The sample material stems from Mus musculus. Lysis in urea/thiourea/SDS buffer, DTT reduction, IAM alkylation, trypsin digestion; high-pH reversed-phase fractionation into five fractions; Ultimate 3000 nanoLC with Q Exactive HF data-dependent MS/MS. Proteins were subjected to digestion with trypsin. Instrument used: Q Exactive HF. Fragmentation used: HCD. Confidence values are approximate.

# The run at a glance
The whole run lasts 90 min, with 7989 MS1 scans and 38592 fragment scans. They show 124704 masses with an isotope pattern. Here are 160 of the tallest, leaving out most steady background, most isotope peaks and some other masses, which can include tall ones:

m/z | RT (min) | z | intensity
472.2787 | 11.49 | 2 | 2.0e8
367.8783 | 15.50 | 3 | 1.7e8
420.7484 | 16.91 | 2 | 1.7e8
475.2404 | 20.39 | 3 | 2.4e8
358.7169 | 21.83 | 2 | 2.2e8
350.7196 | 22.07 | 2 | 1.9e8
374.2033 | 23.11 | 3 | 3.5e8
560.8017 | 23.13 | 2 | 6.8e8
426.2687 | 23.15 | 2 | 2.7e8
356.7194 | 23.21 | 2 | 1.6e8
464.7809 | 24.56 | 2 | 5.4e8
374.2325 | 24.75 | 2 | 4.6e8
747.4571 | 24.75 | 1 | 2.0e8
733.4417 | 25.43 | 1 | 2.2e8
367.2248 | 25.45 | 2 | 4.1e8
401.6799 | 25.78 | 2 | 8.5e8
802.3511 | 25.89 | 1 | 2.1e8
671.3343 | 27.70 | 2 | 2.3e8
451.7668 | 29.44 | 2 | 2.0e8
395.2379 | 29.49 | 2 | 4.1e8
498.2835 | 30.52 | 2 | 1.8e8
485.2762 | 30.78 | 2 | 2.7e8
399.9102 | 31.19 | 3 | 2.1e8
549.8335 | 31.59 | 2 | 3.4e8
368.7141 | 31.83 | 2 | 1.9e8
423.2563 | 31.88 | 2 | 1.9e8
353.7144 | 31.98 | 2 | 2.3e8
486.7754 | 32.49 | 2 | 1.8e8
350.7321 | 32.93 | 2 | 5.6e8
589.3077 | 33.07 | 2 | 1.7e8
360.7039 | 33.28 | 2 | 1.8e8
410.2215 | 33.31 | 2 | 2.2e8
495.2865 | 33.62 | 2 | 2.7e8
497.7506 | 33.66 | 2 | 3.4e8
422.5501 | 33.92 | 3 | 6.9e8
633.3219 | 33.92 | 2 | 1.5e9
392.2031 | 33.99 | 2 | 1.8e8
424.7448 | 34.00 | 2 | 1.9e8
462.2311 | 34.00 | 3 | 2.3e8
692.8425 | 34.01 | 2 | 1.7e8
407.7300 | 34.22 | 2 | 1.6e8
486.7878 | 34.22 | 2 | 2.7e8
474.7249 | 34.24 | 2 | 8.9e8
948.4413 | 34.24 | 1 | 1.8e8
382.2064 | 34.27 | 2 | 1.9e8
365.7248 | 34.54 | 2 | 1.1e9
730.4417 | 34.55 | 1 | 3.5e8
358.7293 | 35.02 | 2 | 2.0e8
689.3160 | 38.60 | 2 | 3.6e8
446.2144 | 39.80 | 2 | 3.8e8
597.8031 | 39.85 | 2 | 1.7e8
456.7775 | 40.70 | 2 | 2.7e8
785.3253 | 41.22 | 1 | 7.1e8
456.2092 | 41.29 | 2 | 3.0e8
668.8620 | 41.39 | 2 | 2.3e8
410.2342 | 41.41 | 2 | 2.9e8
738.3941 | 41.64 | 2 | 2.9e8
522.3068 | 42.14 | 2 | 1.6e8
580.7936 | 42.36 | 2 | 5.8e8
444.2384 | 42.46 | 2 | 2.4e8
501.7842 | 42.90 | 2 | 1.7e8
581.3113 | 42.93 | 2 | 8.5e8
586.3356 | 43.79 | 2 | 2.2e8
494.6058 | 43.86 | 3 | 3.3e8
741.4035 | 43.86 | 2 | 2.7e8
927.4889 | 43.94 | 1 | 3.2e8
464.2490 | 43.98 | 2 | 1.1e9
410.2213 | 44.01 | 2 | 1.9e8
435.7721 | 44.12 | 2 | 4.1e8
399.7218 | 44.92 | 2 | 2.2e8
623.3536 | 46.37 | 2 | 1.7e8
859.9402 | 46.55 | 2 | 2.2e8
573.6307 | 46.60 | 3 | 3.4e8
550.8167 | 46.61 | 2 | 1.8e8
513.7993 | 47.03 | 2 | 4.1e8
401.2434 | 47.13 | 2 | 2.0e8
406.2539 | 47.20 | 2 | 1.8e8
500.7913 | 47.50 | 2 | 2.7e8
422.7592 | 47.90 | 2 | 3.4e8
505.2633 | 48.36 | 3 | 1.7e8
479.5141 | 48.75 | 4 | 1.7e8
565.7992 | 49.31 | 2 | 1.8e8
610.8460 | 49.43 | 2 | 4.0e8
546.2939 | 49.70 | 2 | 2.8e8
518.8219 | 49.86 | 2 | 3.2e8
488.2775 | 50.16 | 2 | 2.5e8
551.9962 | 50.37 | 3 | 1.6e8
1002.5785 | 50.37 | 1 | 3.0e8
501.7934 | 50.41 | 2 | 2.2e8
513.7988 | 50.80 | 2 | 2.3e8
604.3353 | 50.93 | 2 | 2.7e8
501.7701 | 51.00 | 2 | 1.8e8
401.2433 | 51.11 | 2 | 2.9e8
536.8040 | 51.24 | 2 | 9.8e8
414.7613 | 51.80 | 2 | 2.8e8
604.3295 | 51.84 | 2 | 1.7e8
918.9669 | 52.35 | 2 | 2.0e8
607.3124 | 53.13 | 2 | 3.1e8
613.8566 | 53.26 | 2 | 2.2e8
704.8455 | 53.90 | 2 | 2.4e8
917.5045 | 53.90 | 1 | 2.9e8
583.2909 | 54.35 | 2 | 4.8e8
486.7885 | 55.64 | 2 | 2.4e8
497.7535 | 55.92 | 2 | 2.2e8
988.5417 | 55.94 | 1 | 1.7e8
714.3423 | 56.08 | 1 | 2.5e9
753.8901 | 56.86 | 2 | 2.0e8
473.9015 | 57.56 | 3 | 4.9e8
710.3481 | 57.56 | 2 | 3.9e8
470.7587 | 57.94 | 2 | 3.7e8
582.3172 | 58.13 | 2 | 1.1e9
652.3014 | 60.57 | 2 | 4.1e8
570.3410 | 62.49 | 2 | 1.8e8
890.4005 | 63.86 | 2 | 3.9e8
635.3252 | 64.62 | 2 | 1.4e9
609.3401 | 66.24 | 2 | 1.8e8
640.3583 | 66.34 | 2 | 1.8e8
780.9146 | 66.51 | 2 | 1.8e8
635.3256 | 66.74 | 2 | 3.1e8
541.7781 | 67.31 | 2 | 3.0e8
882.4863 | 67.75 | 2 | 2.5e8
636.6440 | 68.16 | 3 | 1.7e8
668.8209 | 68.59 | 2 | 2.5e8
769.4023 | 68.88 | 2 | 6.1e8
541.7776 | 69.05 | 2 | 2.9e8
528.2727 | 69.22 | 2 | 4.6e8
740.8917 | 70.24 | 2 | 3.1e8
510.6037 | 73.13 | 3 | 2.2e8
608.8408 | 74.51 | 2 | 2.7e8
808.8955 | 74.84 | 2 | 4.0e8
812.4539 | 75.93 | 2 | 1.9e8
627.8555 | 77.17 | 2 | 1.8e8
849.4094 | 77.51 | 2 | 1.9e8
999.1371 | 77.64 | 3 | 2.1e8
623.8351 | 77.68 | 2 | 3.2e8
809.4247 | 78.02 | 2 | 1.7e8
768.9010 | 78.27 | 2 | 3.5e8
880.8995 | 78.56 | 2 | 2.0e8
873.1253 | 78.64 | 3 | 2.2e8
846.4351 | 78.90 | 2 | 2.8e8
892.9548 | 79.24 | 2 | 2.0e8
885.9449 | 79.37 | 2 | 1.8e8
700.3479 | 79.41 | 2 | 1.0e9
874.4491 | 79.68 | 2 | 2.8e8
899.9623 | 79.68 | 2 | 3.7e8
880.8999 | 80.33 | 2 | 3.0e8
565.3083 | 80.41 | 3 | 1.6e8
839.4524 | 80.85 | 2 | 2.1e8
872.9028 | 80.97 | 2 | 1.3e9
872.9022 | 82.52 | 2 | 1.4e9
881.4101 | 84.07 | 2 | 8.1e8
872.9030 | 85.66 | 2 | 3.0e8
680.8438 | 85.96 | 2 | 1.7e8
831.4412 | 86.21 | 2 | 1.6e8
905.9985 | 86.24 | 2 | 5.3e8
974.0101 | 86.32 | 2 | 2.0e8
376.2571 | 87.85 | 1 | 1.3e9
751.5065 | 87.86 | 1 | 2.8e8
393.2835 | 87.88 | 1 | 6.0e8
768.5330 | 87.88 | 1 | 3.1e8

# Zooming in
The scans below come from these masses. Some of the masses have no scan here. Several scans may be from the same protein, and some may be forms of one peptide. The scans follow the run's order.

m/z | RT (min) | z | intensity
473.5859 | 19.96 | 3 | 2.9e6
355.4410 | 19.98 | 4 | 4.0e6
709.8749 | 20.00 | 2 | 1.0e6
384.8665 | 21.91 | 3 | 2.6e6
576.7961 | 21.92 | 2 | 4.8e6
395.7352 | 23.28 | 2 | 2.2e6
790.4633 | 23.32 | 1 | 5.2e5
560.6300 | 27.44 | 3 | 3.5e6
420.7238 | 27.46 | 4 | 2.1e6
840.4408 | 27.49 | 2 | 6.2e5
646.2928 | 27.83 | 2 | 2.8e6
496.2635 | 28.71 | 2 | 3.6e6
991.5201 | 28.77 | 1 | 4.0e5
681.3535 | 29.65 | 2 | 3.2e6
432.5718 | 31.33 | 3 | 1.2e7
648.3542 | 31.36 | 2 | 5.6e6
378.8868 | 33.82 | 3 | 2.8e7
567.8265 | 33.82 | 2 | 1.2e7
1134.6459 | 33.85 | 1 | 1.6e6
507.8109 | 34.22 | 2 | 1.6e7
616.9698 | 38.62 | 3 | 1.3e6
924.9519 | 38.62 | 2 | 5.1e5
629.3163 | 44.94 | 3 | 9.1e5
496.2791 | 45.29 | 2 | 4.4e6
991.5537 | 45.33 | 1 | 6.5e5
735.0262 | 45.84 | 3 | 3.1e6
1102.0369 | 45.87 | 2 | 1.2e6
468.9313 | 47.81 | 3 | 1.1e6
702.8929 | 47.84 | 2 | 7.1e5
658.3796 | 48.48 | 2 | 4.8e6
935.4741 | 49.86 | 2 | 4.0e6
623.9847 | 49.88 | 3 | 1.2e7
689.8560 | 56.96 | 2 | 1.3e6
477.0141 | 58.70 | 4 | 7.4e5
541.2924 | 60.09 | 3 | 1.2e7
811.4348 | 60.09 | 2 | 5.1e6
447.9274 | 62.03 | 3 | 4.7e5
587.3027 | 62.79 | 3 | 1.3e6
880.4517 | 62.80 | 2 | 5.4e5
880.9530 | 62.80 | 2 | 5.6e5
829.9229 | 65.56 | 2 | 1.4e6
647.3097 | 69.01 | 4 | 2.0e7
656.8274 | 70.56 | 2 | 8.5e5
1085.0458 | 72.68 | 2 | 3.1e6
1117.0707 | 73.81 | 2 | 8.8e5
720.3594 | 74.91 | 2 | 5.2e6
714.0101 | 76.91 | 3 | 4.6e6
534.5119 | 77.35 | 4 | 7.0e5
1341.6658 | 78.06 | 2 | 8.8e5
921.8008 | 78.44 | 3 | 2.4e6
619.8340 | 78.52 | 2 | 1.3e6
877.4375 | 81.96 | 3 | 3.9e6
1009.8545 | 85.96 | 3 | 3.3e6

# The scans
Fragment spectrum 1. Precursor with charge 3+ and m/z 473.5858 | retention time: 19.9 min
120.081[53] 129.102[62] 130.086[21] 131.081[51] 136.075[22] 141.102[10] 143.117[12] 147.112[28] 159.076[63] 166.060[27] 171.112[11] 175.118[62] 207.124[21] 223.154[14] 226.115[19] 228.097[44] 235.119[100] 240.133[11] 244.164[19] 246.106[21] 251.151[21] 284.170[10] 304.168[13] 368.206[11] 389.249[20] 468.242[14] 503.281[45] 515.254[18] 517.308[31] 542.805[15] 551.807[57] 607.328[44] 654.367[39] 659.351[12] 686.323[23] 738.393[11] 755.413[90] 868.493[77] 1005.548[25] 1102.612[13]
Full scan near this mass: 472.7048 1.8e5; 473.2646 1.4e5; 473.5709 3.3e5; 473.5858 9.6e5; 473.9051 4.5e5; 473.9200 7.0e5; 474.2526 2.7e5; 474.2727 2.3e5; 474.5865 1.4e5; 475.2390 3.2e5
Likeliest peptide: TGSAPHLTHQTLR [99%]
Explained peaks:
131.08 a2
159.08 b2
175.12 y1
207.12 internal-PH-CO
223.15 internal-HL-CO
228.10 b3-H2O
235.12 internal-PH
246.11 b3
251.15 internal-HL
389.25 y3
503.28 y8++
517.31 y4
542.81 y9-H2O++
551.81 y9++
654.37 y5
659.35 y12++
738.39 y6-NH3
755.41 y6
868.49 y7
1005.55 y8
1102.61 y9

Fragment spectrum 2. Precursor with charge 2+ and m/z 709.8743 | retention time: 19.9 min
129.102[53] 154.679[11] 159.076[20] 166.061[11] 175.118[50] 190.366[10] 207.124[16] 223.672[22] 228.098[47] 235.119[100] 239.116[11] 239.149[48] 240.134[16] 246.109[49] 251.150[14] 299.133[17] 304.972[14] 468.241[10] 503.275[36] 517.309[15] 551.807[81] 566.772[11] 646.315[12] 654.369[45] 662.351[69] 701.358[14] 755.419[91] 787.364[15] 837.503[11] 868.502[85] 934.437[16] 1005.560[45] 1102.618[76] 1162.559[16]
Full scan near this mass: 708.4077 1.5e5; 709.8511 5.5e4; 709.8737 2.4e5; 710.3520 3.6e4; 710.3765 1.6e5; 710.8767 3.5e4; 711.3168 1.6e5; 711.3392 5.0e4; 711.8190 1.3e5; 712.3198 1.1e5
Same neutral mass as scan 1, in a different charge state and at about the same time. The peaks in common include scan 1's y4, y5, y6, y7, y8, y8++, y9 and y9++.
Likeliest peptide: TGSAPHLTHQTLR [99%]
Explained peaks:
159.08 b2
175.12 y1
207.12 internal-PH-CO
228.10 b3-H2O
235.12 internal-PH
239.12 internal-TH
246.11 b3
251.15 internal-HL
299.13 b4-H2O
503.28 y8++
517.31 y4
551.81 y9++
654.37 y5
701.36 precursor-NH3++
755.42 y6
868.50 y7
1005.56 y8
1102.62 y9

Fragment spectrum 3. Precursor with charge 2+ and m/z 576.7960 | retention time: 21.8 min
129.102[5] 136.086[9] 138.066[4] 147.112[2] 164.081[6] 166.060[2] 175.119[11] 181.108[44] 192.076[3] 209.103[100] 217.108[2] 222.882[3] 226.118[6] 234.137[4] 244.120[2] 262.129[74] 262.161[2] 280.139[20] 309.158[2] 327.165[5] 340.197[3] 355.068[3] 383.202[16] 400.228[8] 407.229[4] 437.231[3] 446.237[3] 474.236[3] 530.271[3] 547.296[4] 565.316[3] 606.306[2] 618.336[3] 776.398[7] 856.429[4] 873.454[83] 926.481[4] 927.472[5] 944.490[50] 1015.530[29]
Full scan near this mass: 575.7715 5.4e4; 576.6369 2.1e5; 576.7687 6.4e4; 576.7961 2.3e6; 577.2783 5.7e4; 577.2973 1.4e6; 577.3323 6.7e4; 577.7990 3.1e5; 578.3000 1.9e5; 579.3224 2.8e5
Likeliest peptide: HAAPGTAFPQR [99%]
Explained peaks:
175.12 y1
181.11 a2
209.10 b2
226.12 internal-PQ
262.13 b3-H2O
280.14 b3
327.17 internal-APGT
383.20 y3-NH3
400.23 y3
437.23 y8++
474.24 internal-PGTAF
530.27 y4-NH3
547.30 y4
618.34 y5
776.40 y7
856.43 y8-NH3
873.45 y8
926.48 y9-H2O
927.47 y9-NH3
944.49 y9
1015.53 y10

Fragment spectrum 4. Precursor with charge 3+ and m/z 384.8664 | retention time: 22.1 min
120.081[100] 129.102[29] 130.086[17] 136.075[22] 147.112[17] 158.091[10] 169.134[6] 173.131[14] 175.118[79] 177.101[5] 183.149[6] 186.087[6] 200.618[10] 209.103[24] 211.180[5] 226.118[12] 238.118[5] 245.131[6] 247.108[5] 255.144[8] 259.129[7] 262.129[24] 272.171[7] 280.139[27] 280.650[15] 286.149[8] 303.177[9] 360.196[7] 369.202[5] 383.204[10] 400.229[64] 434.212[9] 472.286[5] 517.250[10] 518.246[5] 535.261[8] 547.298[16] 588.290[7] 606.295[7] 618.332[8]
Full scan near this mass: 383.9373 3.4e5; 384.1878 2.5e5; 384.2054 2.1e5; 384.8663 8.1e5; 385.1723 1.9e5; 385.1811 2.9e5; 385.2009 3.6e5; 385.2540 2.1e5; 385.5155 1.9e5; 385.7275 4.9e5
Same neutral mass as scan 3, at another charge and at about the same time. Shared peaks include scan 3's b2, b3, y1, y3, y4 and y5.
Likeliest peptide: HAAPGTAFPQR [99%]
Explained peaks:
120.08 imm. F
158.09 y1-NH3
175.12 y1
200.62 y3++
209.10 b2
226.12 internal-PQ
259.13 b6-H2O++
262.13 b3-H2O
280.14 b3
286.15 y2-NH3
303.18 y2
360.20 y6++
383.20 y3-NH3
400.23 y3
434.21 b5
517.25 b6-H2O
535.26 b6
547.30 y4
588.29 b7-H2O
606.30 b7
618.33 y5

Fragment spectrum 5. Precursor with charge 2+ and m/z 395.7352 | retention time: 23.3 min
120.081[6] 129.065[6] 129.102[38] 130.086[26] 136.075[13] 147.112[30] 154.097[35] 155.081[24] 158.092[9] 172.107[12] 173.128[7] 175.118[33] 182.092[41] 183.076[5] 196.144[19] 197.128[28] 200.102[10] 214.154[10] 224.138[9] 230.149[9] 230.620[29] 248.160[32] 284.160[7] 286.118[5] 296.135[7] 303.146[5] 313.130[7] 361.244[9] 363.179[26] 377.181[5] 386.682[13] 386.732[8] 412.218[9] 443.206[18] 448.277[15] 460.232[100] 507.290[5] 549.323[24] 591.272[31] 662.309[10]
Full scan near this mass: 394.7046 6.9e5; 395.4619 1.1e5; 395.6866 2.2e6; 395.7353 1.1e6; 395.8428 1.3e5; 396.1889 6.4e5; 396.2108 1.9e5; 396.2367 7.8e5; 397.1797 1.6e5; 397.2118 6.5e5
Likeliest peptide: QLTSLTK [99%]
Explained peaks:
129.10 y1-H2O
130.09 y1-NH3
147.11 y1
214.15 a2
224.14 b2-H2O
230.15 y2-H2O
248.16 y2
361.24 y3
386.73 precursor-H2O++
412.22 b4-H2O
448.28 y4
549.32 y5
Looks chimeric with: QAMPGMR [z=2] - y1 175.12, b2 200.10, y3 363.18, y4 460.23, y5 591.27, y6 662.31

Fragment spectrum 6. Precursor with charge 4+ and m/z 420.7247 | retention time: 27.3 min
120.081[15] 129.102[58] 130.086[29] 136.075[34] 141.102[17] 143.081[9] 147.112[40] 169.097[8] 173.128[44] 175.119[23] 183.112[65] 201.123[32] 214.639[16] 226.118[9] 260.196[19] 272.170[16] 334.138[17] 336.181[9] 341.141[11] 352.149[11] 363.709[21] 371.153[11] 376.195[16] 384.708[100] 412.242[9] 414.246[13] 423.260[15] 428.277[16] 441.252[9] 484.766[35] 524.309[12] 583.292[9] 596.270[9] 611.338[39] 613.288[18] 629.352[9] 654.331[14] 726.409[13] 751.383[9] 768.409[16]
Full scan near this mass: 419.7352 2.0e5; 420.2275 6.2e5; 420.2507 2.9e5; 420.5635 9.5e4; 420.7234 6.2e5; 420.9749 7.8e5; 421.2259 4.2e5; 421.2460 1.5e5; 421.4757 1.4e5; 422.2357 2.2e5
Likeliest peptide: KNPSEGVSLPAGDRPR [99%]
Explained peaks:
175.12 y1
214.64 y3++
226.12 b2-NH3
272.17 y2
336.18 y6++
341.14 internal-PAGD
371.15 internal-PSEG
376.20 y7-NH3++
384.71 y7++
428.28 y3
441.25 y8++
484.77 y9++
583.29 y5-NH3
596.27 b6-NH3
613.29 b6
654.33 y6-NH3
751.38 y7-NH3
768.41 y7

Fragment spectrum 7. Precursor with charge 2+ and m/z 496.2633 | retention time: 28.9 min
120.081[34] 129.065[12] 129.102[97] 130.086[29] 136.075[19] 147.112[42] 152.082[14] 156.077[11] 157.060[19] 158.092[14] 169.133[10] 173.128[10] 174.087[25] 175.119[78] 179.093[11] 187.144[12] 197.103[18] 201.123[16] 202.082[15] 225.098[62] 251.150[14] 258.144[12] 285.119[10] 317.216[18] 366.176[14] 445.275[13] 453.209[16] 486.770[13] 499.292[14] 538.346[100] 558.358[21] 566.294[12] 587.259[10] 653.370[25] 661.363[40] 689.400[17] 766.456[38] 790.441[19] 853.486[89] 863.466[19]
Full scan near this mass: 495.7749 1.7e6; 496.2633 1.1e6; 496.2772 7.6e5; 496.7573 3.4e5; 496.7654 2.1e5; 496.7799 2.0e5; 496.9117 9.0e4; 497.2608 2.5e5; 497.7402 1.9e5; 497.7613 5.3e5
Likeliest peptide: NSTMIQAVK [99%]
Explained peaks:
129.10 y1-H2O
130.09 y1-NH3
147.11 y1
174.09 a2
202.08 b2
285.12 b3-H2O
317.22 y3
445.28 y4
558.36 y5
689.40 y6
790.44 y7
Looks chimeric with: HSLDHLLR [z=2] - y1 175.12, b2 225.10, b4 453.21, y4 538.35, y5 653.37, y6 766.46, y7 853.49

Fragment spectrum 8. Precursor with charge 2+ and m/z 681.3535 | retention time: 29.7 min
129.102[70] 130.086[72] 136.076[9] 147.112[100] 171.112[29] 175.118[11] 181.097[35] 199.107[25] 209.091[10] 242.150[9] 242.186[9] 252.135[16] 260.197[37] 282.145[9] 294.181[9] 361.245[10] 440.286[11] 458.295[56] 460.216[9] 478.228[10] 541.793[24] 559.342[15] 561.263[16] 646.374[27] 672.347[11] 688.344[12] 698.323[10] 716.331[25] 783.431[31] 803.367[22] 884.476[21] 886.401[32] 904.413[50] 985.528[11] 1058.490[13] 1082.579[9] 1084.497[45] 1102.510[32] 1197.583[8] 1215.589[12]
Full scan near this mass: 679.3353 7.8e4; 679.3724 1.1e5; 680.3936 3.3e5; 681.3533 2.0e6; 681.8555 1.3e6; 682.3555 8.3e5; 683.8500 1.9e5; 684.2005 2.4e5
Likeliest peptide: (-17.03)-QPAPTTHSTPTIK [99%]
Explained peaks:
129.10 y1-H2O
130.09 y1-NH3
147.11 y1
171.11 internal-PT-CO
181.10 a2
199.11 internal-PT
209.09 b2
242.19 y2-H2O
252.14 a3
260.20 y2
361.25 y3
440.29 y4-H2O
458.30 y4
460.22 b5-H2O
478.23 b5
541.79 y10++
559.34 y5
561.26 b6-H2O
646.37 y6
672.35 precursor-H2O++
698.32 b7-H2O
716.33 b7
783.43 y7
803.37 b8
884.48 y8
886.40 b9-H2O
904.41 b9
985.53 y9
1082.58 y10
1084.50 b11-H2O
1102.51 b11
1197.58 b12-H2O
1215.59 b12

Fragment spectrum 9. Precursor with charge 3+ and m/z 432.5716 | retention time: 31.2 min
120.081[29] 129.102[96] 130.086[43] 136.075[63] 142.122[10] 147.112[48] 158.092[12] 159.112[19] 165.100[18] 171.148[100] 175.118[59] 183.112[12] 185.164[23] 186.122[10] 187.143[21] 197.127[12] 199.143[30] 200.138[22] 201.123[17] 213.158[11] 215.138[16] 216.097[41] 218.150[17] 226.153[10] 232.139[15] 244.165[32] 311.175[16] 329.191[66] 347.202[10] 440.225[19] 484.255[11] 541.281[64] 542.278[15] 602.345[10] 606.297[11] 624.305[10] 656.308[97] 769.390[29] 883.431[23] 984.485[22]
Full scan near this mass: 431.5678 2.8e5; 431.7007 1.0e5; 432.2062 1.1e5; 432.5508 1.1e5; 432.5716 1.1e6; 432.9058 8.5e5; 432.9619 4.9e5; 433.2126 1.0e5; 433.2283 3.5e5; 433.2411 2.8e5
Likeliest peptide: VVITNLN(+0.98)GHTAR [99%]
Explained peaks:
158.09 y1-NH3
165.10 y3-H2O++
171.15 a2
175.12 y1
185.16 internal-VI-CO
187.14 internal-IT-CO
197.13 internal-IT-H2O
199.14 b2
213.16 internal-VI
215.14 internal-IT
216.10 internal-TN
329.19 y3-H2O
347.20 y3
541.28 y5
656.31 y6
769.39 y7
883.43 y8
984.49 y9

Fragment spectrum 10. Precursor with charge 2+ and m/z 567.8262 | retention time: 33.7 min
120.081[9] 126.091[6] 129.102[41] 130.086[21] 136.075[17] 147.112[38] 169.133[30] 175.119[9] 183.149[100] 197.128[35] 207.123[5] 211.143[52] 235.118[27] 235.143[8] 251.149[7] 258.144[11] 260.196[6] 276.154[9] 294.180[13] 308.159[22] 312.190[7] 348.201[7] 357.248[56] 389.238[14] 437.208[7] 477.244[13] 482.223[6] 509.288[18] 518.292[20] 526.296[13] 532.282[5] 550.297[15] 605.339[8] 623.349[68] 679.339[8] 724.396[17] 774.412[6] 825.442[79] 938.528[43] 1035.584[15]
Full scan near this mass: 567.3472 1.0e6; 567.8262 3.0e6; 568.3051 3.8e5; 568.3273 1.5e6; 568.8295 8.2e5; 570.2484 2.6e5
Likeliest peptide: VPLTTPHLEK [99%]
Explained peaks:
129.10 y1-H2O
130.09 y1-NH3
147.11 y1
169.13 a2
183.15 internal-PL-CO
197.13 b2
207.12 internal-PH-CO
211.14 internal-PL
235.12 internal-PH
251.15 internal-HL
258.14 y2-H2O
276.15 y2
294.18 internal-PLT-H2O
312.19 internal-PLT
348.20 internal-PHL
389.24 y3
477.24 internal-PHLE
509.29 y9-H2O++
518.29 y9++
526.30 y4
605.34 y5-H2O
623.35 y5
724.40 y6
825.44 y7
938.53 y8
1035.58 y9

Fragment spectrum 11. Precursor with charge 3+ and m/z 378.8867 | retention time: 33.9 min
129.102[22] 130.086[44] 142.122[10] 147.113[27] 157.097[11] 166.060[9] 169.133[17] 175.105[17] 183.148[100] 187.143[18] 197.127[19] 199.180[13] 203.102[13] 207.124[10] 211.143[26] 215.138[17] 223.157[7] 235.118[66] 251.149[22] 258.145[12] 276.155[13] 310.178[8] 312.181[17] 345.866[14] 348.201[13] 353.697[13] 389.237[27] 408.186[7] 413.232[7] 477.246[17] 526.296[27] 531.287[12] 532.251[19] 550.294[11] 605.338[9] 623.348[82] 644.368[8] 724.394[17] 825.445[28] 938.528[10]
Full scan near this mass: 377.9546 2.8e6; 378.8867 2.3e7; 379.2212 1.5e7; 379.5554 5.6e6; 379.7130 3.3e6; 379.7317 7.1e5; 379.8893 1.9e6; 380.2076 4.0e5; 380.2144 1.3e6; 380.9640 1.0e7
The same neutral mass as scan 10, at another charge and at about the same time. Recurring here: that scan's y1, y2, y3, y4, y5, y6, y7 and y8.
Likeliest peptide: VPLTTPHLEK [99%]
Explained peaks:
129.10 y1-H2O
130.09 y1-NH3
147.11 y1
169.13 a2
175.11 internal-TT-CO
183.15 internal-PL-CO
187.14 internal-LT-CO
197.13 b2
203.10 internal-TT
207.12 internal-PH-CO
211.14 internal-PL
215.14 internal-LT
235.12 internal-PH
251.15 internal-HL
258.15 y2-H2O
276.16 y2
312.18 y5++
345.87 y9+++
348.20 internal-PHL
353.70 y6-H2O++
389.24 y3
477.25 internal-PHLE
526.30 y4
605.34 y5-H2O
623.35 y5
724.39 y6
825.45 y7
938.53 y8

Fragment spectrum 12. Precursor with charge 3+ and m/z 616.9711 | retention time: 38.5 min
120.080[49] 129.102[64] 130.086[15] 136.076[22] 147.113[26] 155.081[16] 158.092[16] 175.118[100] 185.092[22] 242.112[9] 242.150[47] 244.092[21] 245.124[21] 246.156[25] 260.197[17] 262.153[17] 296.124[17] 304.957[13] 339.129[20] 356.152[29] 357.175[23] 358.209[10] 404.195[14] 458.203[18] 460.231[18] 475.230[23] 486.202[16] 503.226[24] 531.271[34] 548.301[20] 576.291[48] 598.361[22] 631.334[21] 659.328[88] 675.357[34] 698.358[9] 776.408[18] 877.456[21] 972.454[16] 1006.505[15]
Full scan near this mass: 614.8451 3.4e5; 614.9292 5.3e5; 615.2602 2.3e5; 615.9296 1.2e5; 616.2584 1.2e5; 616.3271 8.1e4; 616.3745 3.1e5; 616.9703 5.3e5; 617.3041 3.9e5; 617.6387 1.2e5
Likeliest peptide: RMTAAQPSETTVGNMVR [99%]
Explained peaks:
158.09 y1-NH3
175.12 y1
460.23 b4
531.27 b5
576.29 y5
631.33 a6
659.33 b6
675.36 y6
776.41 y7
877.46 y8
972.45 b9
1006.51 y9

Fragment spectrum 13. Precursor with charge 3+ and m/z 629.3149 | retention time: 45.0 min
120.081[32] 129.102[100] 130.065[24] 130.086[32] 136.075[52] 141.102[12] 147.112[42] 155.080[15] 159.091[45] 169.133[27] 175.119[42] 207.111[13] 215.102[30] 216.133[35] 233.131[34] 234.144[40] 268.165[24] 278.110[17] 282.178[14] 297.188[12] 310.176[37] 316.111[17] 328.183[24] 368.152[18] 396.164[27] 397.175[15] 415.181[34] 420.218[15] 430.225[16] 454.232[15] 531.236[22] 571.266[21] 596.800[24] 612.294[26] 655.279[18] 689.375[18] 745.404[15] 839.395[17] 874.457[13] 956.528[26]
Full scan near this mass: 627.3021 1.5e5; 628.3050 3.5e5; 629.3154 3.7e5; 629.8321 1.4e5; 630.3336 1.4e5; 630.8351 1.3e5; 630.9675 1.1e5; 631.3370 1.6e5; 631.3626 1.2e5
Likeliest peptide: M(+15.99)LQAALSGSHEASGEILR [55%]
Explained peaks:
175.12 y1
233.13 a2
571.27 b11++
874.46 y8

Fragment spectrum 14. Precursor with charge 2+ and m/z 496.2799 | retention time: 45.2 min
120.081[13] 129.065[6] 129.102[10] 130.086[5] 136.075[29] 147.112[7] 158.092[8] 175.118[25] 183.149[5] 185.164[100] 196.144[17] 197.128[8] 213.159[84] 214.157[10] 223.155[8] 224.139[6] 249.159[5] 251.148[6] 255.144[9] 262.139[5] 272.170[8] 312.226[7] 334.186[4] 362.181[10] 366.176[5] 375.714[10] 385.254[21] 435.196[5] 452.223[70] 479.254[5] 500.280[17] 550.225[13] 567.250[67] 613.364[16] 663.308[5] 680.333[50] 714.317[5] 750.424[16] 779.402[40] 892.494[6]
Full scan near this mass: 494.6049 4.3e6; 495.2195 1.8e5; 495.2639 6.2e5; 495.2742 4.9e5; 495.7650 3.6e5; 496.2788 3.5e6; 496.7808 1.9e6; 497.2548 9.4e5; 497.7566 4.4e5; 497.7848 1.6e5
Likeliest peptide: VLVLN(+0.98)GGYR [99%]
Explained peaks:
136.08 imm. Y
158.09 y1-NH3
175.12 y1
185.16 a2
213.16 b2
312.23 b3
435.20 y4-NH3
452.22 y4
550.23 y5-NH3
567.25 y5
663.31 y6-NH3
680.33 y6
779.40 y7
892.49 y8

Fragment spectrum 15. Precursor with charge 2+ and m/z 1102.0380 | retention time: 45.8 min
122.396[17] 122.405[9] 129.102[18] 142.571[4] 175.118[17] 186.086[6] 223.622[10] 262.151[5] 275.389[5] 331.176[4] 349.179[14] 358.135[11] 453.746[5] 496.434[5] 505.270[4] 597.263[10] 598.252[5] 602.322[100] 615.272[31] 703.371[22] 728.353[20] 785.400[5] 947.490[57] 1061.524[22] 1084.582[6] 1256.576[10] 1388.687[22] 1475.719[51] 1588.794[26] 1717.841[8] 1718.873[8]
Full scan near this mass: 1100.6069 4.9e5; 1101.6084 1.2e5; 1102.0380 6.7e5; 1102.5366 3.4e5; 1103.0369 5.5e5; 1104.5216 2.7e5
Likeliest peptide: NAGDKEISGGNVNPFTPGVSSR [99%]
Explained peaks:
175.12 y1
186.09 b2
262.15 y2
331.18 y3-H2O
349.18 y3
358.14 b4
505.27 y5
597.26 b6-H2O
598.25 b6-NH3
602.32 y6
615.27 b6
703.37 y7
728.35 b7
947.49 y9
1061.52 y10
1256.58 b13
1388.69 y14
1475.72 y15
1588.79 y16
1717.84 y17

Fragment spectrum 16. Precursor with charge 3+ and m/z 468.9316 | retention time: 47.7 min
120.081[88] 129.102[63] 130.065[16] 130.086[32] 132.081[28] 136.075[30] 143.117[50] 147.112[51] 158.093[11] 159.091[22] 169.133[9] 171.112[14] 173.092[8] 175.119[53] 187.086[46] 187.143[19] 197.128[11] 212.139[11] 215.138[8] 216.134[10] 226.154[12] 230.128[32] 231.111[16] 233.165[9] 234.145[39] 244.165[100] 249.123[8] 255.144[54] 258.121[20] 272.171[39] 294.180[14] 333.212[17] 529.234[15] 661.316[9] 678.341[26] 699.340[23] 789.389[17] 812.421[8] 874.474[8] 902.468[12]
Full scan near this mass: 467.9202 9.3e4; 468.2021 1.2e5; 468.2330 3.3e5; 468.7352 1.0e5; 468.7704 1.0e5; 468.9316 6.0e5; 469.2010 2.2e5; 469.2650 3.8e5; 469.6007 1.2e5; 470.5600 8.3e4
Likeliest peptide: AVQREDLFIVSK [99%]
Explained peaks:
120.08 imm. F
129.10 y1-H2O
130.09 y1-NH3
143.12 a2
147.11 y1
171.11 b2
215.14 y4-NH3++
216.13 y2-H2O
234.15 y2
333.21 y3
529.23 internal-QRED
699.34 b6
812.42 b7

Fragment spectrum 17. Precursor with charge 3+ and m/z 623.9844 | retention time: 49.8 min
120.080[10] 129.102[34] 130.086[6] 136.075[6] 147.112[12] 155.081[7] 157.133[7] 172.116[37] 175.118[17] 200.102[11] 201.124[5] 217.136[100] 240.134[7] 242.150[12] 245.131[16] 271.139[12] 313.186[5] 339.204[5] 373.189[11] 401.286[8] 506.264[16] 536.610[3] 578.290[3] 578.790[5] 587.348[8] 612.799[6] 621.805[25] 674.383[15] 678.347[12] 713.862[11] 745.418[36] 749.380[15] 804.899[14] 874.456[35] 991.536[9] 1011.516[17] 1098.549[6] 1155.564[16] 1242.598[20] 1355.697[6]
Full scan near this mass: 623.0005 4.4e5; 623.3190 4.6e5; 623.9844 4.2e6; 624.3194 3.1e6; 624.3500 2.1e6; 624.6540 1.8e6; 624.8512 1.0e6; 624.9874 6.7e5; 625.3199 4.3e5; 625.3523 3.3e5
Likeliest peptide: MLQAALSGSHEASGEILR [99%]
Explained peaks:
175.12 y1
200.10 internal-QA
201.12 internal-LS
217.14 a2
242.15 internal-LQ
245.13 b2
271.14 internal-QAA
313.19 internal-LQA
373.19 b3
401.29 y3
506.26 y9++
578.29 y11++
587.35 y5
612.80 y12-H2O++
621.81 y12++
674.38 y6
678.35 y13++
713.86 y14++
745.42 y7
749.38 y15++
804.90 y16-NH3++
874.46 y8
1011.52 y9
1098.55 y10
1155.56 y11
1242.60 y12
1355.70 y13

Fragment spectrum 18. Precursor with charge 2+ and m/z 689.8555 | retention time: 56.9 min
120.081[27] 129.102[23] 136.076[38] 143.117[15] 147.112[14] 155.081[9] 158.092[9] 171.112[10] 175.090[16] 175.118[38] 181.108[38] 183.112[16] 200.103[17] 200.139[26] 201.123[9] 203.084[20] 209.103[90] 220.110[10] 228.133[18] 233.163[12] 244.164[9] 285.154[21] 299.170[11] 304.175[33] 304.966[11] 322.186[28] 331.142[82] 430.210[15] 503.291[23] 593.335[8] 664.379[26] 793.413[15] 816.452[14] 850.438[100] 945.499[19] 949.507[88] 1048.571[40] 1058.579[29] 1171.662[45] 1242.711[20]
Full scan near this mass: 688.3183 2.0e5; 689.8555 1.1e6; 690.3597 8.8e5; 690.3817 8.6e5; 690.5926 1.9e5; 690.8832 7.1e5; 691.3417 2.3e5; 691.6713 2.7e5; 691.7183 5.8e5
Likeliest peptide: MAQVVGEASFIAR [99%]
Explained peaks:
120.08 imm. F
158.09 y1-NH3
175.09 a2
175.12 y1
200.10 internal-AQ
200.14 internal-QV-CO
203.08 b2
228.13 internal-QV
299.17 internal-AQV
331.14 b3
430.21 b4
593.34 y5
664.38 y6
793.41 y7
850.44 y8
949.51 y9
1048.57 y10
Looks chimeric with: HAILEVVDSQLR [z=2] - b2 209.10, b3 322.19, y4 503.29, y7 816.45, y8 945.50, y9 1058.58, y10 1171.66

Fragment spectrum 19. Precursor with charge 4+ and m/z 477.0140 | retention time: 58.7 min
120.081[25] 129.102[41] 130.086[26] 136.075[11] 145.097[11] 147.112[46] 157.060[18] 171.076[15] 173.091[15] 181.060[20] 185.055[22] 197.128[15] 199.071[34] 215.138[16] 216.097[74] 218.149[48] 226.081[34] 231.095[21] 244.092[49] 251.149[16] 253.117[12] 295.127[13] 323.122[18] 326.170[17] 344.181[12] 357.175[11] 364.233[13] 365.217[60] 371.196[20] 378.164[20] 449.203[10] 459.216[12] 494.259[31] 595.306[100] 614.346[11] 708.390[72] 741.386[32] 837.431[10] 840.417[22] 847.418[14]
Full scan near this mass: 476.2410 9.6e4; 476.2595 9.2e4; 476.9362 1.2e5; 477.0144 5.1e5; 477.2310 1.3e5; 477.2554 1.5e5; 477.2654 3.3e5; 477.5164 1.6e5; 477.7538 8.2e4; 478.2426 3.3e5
Likeliest peptide: LHLLSSVTAELPEDKPR [50%]
Explained peaks:
251.15 b2
364.23 b3
371.20 y6++
741.39 y6
837.43 y7-NH3

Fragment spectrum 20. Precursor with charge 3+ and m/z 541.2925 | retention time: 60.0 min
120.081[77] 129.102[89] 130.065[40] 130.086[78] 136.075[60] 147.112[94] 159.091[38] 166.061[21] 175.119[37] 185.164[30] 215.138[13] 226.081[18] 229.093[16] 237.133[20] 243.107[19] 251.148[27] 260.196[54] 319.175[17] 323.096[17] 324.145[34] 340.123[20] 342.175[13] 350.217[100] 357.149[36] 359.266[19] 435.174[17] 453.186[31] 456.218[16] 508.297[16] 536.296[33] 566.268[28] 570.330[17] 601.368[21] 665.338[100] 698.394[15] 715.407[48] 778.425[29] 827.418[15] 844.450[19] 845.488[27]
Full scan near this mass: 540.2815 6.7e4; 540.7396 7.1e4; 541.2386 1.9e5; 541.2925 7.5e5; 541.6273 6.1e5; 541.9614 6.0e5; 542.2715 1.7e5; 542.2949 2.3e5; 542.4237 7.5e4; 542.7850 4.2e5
Likeliest peptide: VIHWELENNQVLK [99%]
Explained peaks:
129.10 y1-H2O
130.09 y1-NH3
147.11 y1
159.09 imm. W
185.16 a2
229.09 internal-NN
243.11 internal-NQ
251.15 internal-IH
260.20 y2
324.15 internal-HW
342.18 internal-NQV
350.22 b3
357.15 internal-NNQ
359.27 y3
435.17 internal-HWE-H2O
453.19 internal-HWE
456.22 internal-NNQV
536.30 b4
566.27 internal-IHWE
601.37 y5
665.34 b5
715.41 y6
778.43 b6
827.42 y7-NH3
844.45 y7

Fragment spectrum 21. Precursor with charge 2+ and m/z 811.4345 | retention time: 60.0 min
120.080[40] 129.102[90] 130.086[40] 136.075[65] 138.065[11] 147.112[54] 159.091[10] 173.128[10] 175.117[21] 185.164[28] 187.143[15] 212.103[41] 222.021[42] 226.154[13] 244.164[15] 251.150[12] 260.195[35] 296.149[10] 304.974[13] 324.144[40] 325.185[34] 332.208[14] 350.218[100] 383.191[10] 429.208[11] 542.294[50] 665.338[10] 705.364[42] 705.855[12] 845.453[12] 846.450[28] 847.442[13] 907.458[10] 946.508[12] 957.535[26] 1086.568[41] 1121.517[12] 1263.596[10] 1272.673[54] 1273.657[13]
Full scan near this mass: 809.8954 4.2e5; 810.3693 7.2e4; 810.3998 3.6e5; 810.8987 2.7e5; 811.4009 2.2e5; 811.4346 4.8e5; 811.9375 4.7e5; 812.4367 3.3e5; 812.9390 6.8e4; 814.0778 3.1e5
The same neutral mass as scan 20, in a different charge state and at about the same time. The peaks in common include scan 20's b3, b5, y1 and y2.
Likeliest peptide: VIHWELENNQVLK [99%]
Explained peaks:
129.10 y1-H2O
130.09 y1-NH3
147.11 y1
159.09 imm. W
185.16 a2
251.15 internal-IH
260.20 y2
296.15 internal-HW-CO
324.14 internal-HW
332.21 b3-H2O
350.22 b3
429.21 internal-WEL
665.34 b5
705.36 y11++
907.46 b7
957.54 y8
1086.57 y9
1263.60 b10
1272.67 y10

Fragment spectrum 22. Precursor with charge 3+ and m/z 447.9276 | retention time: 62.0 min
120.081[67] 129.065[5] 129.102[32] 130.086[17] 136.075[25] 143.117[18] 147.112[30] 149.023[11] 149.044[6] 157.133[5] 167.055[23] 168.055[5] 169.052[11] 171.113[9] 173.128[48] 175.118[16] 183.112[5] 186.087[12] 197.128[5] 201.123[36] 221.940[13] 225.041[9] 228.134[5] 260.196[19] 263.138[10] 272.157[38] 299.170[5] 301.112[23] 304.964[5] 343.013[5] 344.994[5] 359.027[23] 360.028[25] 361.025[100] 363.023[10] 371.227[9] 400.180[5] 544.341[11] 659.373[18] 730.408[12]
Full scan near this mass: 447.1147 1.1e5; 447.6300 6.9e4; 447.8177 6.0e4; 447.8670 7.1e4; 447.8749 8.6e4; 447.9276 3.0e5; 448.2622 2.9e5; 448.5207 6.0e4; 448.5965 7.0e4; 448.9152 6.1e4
Likeliest peptide: SLAVQLADGQVLK [99%]
Explained peaks:
129.10 y1-H2O
130.09 y1-NH3
147.11 y1
173.13 a2
183.11 b2-H2O
201.12 b2
260.20 y2
272.16 b3
299.17 internal-AVQ
301.11 internal-DGQ
371.23 b4
400.18 internal-DGQV
544.34 y5
659.37 y6
730.41 y7

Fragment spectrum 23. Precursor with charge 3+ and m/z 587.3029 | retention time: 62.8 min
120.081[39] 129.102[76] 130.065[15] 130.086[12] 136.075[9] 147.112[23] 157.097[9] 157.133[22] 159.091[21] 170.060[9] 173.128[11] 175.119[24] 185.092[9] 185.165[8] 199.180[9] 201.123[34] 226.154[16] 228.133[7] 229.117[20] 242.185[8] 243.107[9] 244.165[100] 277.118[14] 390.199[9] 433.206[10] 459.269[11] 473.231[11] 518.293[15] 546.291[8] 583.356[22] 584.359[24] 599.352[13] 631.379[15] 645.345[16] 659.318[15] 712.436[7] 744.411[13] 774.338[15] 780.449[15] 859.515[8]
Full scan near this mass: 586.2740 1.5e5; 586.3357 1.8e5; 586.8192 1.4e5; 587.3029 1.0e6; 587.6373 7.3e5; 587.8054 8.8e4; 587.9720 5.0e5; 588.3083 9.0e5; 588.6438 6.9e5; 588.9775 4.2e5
Likeliest peptide: LKEFILNQDWNDPK [99%]
Explained peaks:
120.08 imm. F
129.10 y1-H2O
130.09 y1-NH3
147.11 y1
159.09 imm. W
226.15 y2-H2O
242.19 b2
244.17 y2
390.20 internal-EFI
473.23 y4
518.29 b4
631.38 b5
659.32 y5
774.34 y6

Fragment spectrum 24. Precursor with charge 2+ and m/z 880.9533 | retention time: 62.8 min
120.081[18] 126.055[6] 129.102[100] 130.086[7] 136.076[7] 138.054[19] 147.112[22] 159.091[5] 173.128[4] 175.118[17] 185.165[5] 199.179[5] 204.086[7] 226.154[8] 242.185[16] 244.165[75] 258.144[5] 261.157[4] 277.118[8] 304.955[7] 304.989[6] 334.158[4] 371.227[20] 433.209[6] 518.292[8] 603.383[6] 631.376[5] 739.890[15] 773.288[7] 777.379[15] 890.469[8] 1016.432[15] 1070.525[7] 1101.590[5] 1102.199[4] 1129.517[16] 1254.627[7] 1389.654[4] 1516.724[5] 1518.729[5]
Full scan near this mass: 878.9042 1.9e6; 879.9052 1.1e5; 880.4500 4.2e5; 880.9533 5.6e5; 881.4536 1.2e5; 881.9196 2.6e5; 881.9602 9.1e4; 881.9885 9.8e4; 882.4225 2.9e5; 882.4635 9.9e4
Likeliest peptide: LKEFILNQDWNDPK selected as M+1 [99%]
Explained peaks:
120.08 imm. F
129.10 y1-H2O
130.09 y1-NH3
147.11 y1
159.09 imm. W
226.15 y2-H2O
242.19 b2
244.17 y2
258.14 internal-KE
261.16 internal-FI
277.12 internal-EF
371.23 b3
518.29 b4
603.38 a5
631.38 b5
1016.43 y8
1101.59 b9
1129.52 y9
1389.65 y11
1516.72 b12
1518.73 y12

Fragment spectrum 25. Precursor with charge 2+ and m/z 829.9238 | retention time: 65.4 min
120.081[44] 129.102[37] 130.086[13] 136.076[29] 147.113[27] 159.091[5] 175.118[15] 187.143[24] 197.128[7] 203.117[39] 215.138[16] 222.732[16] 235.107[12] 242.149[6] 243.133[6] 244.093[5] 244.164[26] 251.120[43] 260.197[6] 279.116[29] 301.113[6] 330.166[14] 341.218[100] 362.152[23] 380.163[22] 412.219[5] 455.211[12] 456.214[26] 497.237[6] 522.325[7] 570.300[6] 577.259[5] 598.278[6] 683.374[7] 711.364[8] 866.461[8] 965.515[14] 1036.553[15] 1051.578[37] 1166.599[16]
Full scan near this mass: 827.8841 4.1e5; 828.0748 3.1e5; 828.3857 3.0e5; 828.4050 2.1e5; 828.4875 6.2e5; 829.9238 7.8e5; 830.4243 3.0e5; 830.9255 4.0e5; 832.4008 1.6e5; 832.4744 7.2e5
Likeliest peptide: FMTLDPVSQDALPPK [99%]
Explained peaks:
120.08 imm. F
129.10 y1-H2O
130.09 y1-NH3
147.11 y1
187.14 internal-TL-CO
197.13 internal-PV
215.14 internal-TL
244.09 internal-QD
244.16 y2
251.12 a2
279.12 b2
330.17 internal-TLD
341.22 y3
362.15 b3-H2O
380.16 b3
412.22 internal-PVSQ
598.28 internal-PVSQDA
1051.58 y10
1166.60 y11

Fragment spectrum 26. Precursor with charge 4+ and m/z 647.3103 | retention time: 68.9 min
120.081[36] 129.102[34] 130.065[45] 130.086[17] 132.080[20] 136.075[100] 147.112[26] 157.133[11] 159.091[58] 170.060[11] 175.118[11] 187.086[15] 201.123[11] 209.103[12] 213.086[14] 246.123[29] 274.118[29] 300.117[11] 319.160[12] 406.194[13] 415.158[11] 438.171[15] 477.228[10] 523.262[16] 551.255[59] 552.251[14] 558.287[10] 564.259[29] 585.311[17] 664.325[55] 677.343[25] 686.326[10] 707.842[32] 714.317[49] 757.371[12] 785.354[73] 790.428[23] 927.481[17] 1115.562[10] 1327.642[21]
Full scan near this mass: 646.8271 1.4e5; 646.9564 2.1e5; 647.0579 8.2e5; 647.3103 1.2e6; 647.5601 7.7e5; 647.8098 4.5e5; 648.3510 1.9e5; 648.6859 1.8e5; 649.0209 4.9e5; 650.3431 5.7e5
Likeliest peptide: unassigned

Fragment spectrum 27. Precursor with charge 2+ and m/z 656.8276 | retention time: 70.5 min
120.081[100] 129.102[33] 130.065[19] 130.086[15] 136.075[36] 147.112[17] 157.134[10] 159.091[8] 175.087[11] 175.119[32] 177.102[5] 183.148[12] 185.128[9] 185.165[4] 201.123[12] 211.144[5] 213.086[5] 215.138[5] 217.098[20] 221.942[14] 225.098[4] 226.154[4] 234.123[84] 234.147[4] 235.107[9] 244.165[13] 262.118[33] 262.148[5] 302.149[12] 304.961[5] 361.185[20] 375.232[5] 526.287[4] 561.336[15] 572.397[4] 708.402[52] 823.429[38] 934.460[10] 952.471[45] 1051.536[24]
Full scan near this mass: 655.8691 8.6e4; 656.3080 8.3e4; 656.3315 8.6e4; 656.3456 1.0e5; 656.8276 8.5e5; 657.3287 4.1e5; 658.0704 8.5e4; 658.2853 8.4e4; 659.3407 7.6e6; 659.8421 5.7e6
Likeliest peptide: NFVEN(+0.98)FSVISR [99%]
Explained peaks:
120.08 imm. F
175.12 y1
201.12 internal-IS
217.10 internal-FS-H2O
234.12 a2
235.11 internal-FS
262.12 b2
262.15 y2
361.19 b3
375.23 y3
561.34 y5
708.40 y6
823.43 y7
934.46 y8-H2O
952.47 y8
1051.54 y9

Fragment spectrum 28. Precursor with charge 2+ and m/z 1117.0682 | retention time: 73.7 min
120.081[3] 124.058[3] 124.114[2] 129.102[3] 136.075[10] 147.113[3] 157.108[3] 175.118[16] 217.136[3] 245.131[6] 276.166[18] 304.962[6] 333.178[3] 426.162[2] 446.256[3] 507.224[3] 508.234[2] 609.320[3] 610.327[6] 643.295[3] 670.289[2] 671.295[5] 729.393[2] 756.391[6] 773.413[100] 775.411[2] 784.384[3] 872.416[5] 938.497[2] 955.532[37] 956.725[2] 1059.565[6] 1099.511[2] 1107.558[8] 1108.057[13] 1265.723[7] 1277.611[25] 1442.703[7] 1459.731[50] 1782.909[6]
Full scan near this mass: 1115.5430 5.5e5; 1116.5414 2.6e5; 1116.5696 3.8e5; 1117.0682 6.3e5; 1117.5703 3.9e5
Likeliest peptide: RPVGGFLLDGFQGDPAVTETR selected as M+1 [60%]
Explained peaks:
120.08 imm. F
157.11 y1-H2O
175.12 y1
276.17 y2
756.39 y7-NH3
773.41 y7
955.53 b9
1107.56 precursor-H2O++
1108.06 precursor-NH3++
1277.61 y12
1442.70 b14-NH3
1459.73 b14

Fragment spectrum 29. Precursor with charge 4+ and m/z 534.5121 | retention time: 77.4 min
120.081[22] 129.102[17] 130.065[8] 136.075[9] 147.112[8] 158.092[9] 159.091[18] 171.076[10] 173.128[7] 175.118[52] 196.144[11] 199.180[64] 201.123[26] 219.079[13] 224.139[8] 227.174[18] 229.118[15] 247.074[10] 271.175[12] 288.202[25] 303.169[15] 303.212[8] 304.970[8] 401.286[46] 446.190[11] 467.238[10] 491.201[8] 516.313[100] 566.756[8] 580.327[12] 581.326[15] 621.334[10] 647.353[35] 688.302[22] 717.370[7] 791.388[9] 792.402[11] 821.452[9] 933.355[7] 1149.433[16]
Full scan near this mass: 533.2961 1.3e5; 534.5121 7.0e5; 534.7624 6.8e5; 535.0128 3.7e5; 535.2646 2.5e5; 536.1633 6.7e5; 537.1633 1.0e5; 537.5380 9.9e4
Likeliest peptide: LITDHHWNN(+0.98)AGDLMDLIR [55%]; or LITDHHWN(+0.98)NAGDLMDLIR [40%]
Explained peaks under the best match:
158.09 y1-NH3
159.09 imm. W
175.12 y1
199.18 a2
201.12 internal-DL-CO
219.08 internal-MD-CO
227.17 b2
229.12 internal-DL
247.07 internal-MD
271.18 y2-NH3
288.20 y2
401.29 y3
491.20 internal-TDHH
516.31 y4
566.76 b9++
647.35 y5
688.30 b12++
717.37 b6

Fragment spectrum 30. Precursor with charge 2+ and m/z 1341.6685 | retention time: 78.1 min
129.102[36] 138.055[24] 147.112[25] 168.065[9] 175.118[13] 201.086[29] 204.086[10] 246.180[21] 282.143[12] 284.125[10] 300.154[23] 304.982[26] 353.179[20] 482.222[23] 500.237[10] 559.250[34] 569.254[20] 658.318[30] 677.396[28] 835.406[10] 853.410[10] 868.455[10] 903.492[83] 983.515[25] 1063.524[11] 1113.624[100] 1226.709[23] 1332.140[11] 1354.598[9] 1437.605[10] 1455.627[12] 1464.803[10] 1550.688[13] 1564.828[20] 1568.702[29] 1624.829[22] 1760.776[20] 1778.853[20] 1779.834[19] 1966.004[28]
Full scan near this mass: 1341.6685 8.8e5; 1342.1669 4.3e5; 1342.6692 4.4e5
Likeliest peptide: EGLAESEPMIC(+57.02)HTLPLPEGFQVVK selected as M+1 [99%]
Explained peaks:
129.10 y1-H2O
147.11 y1
201.09 internal-AE
246.18 y2
282.14 b3-H2O
284.13 internal-PEG
300.15 b3
353.18 b4-H2O
482.22 b5-H2O
500.24 b5
559.25 internal-PEGFQ
569.25 b6-H2O
658.32 internal-PEGFQV
677.40 y6
903.49 y8
983.52 y17++
1113.62 y10
1226.71 y11
1332.14 precursor-H2O++
1437.61 b13-H2O
1455.63 b13
1464.80 y13
1550.69 b14-H2O
1568.70 b14
1624.83 y14
1778.85 b16
1966.00 y17

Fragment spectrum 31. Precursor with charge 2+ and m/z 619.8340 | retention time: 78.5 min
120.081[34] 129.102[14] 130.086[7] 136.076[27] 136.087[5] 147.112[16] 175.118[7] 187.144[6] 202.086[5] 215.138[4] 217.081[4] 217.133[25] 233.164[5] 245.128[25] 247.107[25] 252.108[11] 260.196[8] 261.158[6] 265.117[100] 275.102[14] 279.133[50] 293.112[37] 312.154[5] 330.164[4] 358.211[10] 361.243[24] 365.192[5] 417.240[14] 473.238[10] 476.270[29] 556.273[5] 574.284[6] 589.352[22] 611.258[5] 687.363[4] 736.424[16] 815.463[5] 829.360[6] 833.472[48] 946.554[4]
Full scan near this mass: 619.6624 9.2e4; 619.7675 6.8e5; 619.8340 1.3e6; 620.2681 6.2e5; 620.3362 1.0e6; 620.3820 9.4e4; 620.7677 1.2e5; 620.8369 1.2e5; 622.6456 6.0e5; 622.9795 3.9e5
Likeliest peptide: EYLPFLN(+0.98)TLK [99%]
Explained peaks:
120.08 imm. F
129.10 y1-H2O
130.09 y1-NH3
136.08 imm. Y
147.11 y1
187.14 internal-TL-CO
215.14 internal-TL
217.08 internal-N(+0.98)T
217.13 internal-PF-CO
233.16 internal-FL-CO
245.13 internal-PF
260.20 y2
261.16 internal-FL
265.12 a2
275.10 b2-H2O
293.11 b2
312.15 internal-LN(+0.98)T-H2O
330.16 internal-LN(+0.98)T
358.21 internal-LPF
361.24 y3
417.24 y7++
473.24 internal-PFLN(+0.98)
476.27 y4
574.28 internal-PFLN(+0.98)T
589.35 y5
736.42 y6
815.46 y7-H2O
833.47 y7
946.55 y8

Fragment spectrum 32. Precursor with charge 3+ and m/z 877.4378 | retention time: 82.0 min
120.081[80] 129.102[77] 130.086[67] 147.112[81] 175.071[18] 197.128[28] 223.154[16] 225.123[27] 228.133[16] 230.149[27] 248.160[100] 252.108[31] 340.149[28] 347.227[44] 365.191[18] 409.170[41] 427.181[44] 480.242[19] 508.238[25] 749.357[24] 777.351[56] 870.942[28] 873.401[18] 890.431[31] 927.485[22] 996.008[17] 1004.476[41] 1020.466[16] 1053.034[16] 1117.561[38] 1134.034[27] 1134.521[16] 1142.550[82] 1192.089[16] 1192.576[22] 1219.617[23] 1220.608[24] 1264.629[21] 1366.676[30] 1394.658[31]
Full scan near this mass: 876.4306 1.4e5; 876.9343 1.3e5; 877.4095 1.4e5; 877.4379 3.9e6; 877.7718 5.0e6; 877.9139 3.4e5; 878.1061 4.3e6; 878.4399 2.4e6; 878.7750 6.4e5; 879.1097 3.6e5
Likeliest peptide: (-17.03)-QIDSVNHINLFFTELREEDVTK [99%]
Explained peaks:
120.08 imm. F
129.10 y1-H2O
130.09 y1-NH3
147.11 y1
197.13 a2
225.12 b2
228.13 internal-IN
230.15 y2-H2O
248.16 y2
252.11 internal-NH
340.15 b3
347.23 y3
365.19 internal-NHI
409.17 b4-H2O
427.18 b4
508.24 b5-H2O
749.36 a7
777.35 b7
870.94 y14++
873.40 b8-NH3
890.43 b8
927.49 y15++
996.01 y16++
1004.48 b9
1053.03 y17++
1117.56 b10
1134.03 b19-NH3++
1142.55 b19++
1192.09 b20++
1219.62 y10
1264.63 b11
1366.68 y11
1394.66 b12-NH3

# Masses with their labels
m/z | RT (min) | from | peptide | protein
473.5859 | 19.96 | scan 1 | TGSAPHLTHQTLR | Qtrt2
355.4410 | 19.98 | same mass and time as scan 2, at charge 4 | TGSAPHLTHQTLR | Qtrt2
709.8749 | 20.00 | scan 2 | TGSAPHLTHQTLR | Qtrt2
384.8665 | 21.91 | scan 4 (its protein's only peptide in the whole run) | HAAPGTAFPQR | Ccdc117 (rests on one peptide)
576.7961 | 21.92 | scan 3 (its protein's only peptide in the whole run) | HAAPGTAFPQR | Ccdc117 (rests on one peptide)
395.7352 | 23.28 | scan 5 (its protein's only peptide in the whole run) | QLTSLTK | Surf2 (rests on one peptide)
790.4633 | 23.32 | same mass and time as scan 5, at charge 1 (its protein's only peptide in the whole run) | QLTSLTK | Surf2 (rests on one peptide)
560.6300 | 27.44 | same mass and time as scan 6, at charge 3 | KNPSEGVSLPAGDRPR | Rpap3
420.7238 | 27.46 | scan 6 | KNPSEGVSLPAGDRPR | Rpap3
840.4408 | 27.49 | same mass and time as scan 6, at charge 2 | KNPSEGVSLPAGDRPR | Rpap3
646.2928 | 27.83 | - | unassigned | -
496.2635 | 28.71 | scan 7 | NSTMIQAVK | Dcp1a
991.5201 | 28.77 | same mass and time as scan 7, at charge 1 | NSTMIQAVK | Dcp1a
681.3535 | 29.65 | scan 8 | (-17.03)-QPAPTTHSTPTIK | Heatr5b
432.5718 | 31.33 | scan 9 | VVITNLN(+0.98)GHTAR | Elp2
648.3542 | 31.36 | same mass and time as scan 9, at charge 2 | VVITNLN(+0.98)GHTAR | Elp2
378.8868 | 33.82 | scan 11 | VPLTTPHLEK | Elp1
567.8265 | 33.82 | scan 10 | VPLTTPHLEK | Elp1
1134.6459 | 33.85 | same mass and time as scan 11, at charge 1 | VPLTTPHLEK | Elp1
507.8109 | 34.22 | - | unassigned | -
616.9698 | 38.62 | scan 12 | RMTAAQPSETTVGNMVR | Eif2b2
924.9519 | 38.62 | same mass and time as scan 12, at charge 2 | RMTAAQPSETTVGNMVR | Eif2b2
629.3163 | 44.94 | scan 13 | M(+15.99)LQAALSGSHEASGEILR (uncertain) | Elp1, if the peptide is right
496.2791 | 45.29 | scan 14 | VLVLN(+0.98)GGYR | Kin
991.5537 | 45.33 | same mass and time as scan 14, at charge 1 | VLVLN(+0.98)GGYR | Kin
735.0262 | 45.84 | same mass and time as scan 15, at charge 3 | NAGDKEISGGNVNPFTPGVSSR | Heatr5b
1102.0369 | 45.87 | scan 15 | NAGDKEISGGNVNPFTPGVSSR | Heatr5b
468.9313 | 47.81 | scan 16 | AVQREDLFIVSK | Akr1b8
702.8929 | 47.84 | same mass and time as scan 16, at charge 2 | AVQREDLFIVSK | Akr1b8
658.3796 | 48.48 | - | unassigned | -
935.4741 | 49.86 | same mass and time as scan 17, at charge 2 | MLQAALSGSHEASGEILR | Elp1
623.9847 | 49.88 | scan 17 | MLQAALSGSHEASGEILR | Elp1
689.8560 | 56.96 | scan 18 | MAQVVGEASFIAR | Heatr5b
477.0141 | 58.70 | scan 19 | LHLLSSVTAELPEDKPR (only a guess) | Qtrt2, if the peptide is right
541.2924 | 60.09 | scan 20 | VIHWELENNQVLK | Elp2
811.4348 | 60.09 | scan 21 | VIHWELENNQVLK | Elp2
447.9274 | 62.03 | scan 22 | SLAVQLADGQVLK | Elp1
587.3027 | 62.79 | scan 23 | LKEFILNQDWNDPK | Drosha
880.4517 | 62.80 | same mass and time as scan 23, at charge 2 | LKEFILNQDWNDPK | Drosha
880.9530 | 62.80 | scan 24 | LKEFILNQDWNDPK selected as M+1 | Drosha
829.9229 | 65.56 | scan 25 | FMTLDPVSQDALPPK | Med17
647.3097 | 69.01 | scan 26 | unassigned | -
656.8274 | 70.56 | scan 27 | NFVEN(+0.98)FSVISR | Elp2
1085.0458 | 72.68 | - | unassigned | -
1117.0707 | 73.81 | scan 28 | RPVGGFLLDGFQGDPAVTETR selected as M+1 (uncertain) | Qtrt2, if the peptide is right
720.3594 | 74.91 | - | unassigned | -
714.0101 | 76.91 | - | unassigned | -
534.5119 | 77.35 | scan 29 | LITDHHWNN(+0.98)AGDLMDLIR (site uncertain) | Eif2b2
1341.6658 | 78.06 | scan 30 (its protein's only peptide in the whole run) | EGLAESEPMIC(+57.02)HTLPLPEGFQVVK selected as M+1 | Ctcf (rests on one peptide)
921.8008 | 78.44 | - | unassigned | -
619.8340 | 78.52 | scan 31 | EYLPFLN(+0.98)TLK | Elp1
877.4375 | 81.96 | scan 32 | (-17.03)-QIDSVNHINLFFTELREEDVTK | Elp1
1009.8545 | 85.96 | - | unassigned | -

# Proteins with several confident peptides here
- Scans 8, 15 and 18: 3 peptides of HEAT repeat-containing protein 5B (Heatr5b, Q8C547). These scans cover residues 879-891, 1111-1132 and 2052-2064 of its 2070 residues.
- Scans 9, 20, 21 and 27: 3 peptides of Elongator complex protein 2 (Elp2, Q91WG4). These scans cover residues 49-60, 87-99 and 471-481 of its 831 residues.
- Scans 10, 11, 17, 22, 31 and 32: 5 peptides of Elongator complex protein 1 (Elp1, Q7TT37). These scans cover residues 473-482, 569-581, 673-690, 774-795 and 917-926 of its 1333 residues. Scan 13 may belong here too.
- Scans 12 and 29: 2 peptides of Translation initiation factor eIF2B subunit beta (Eif2b2, Q99LD9). These scans cover residues 45-62 and 67-83 of its 351 residues.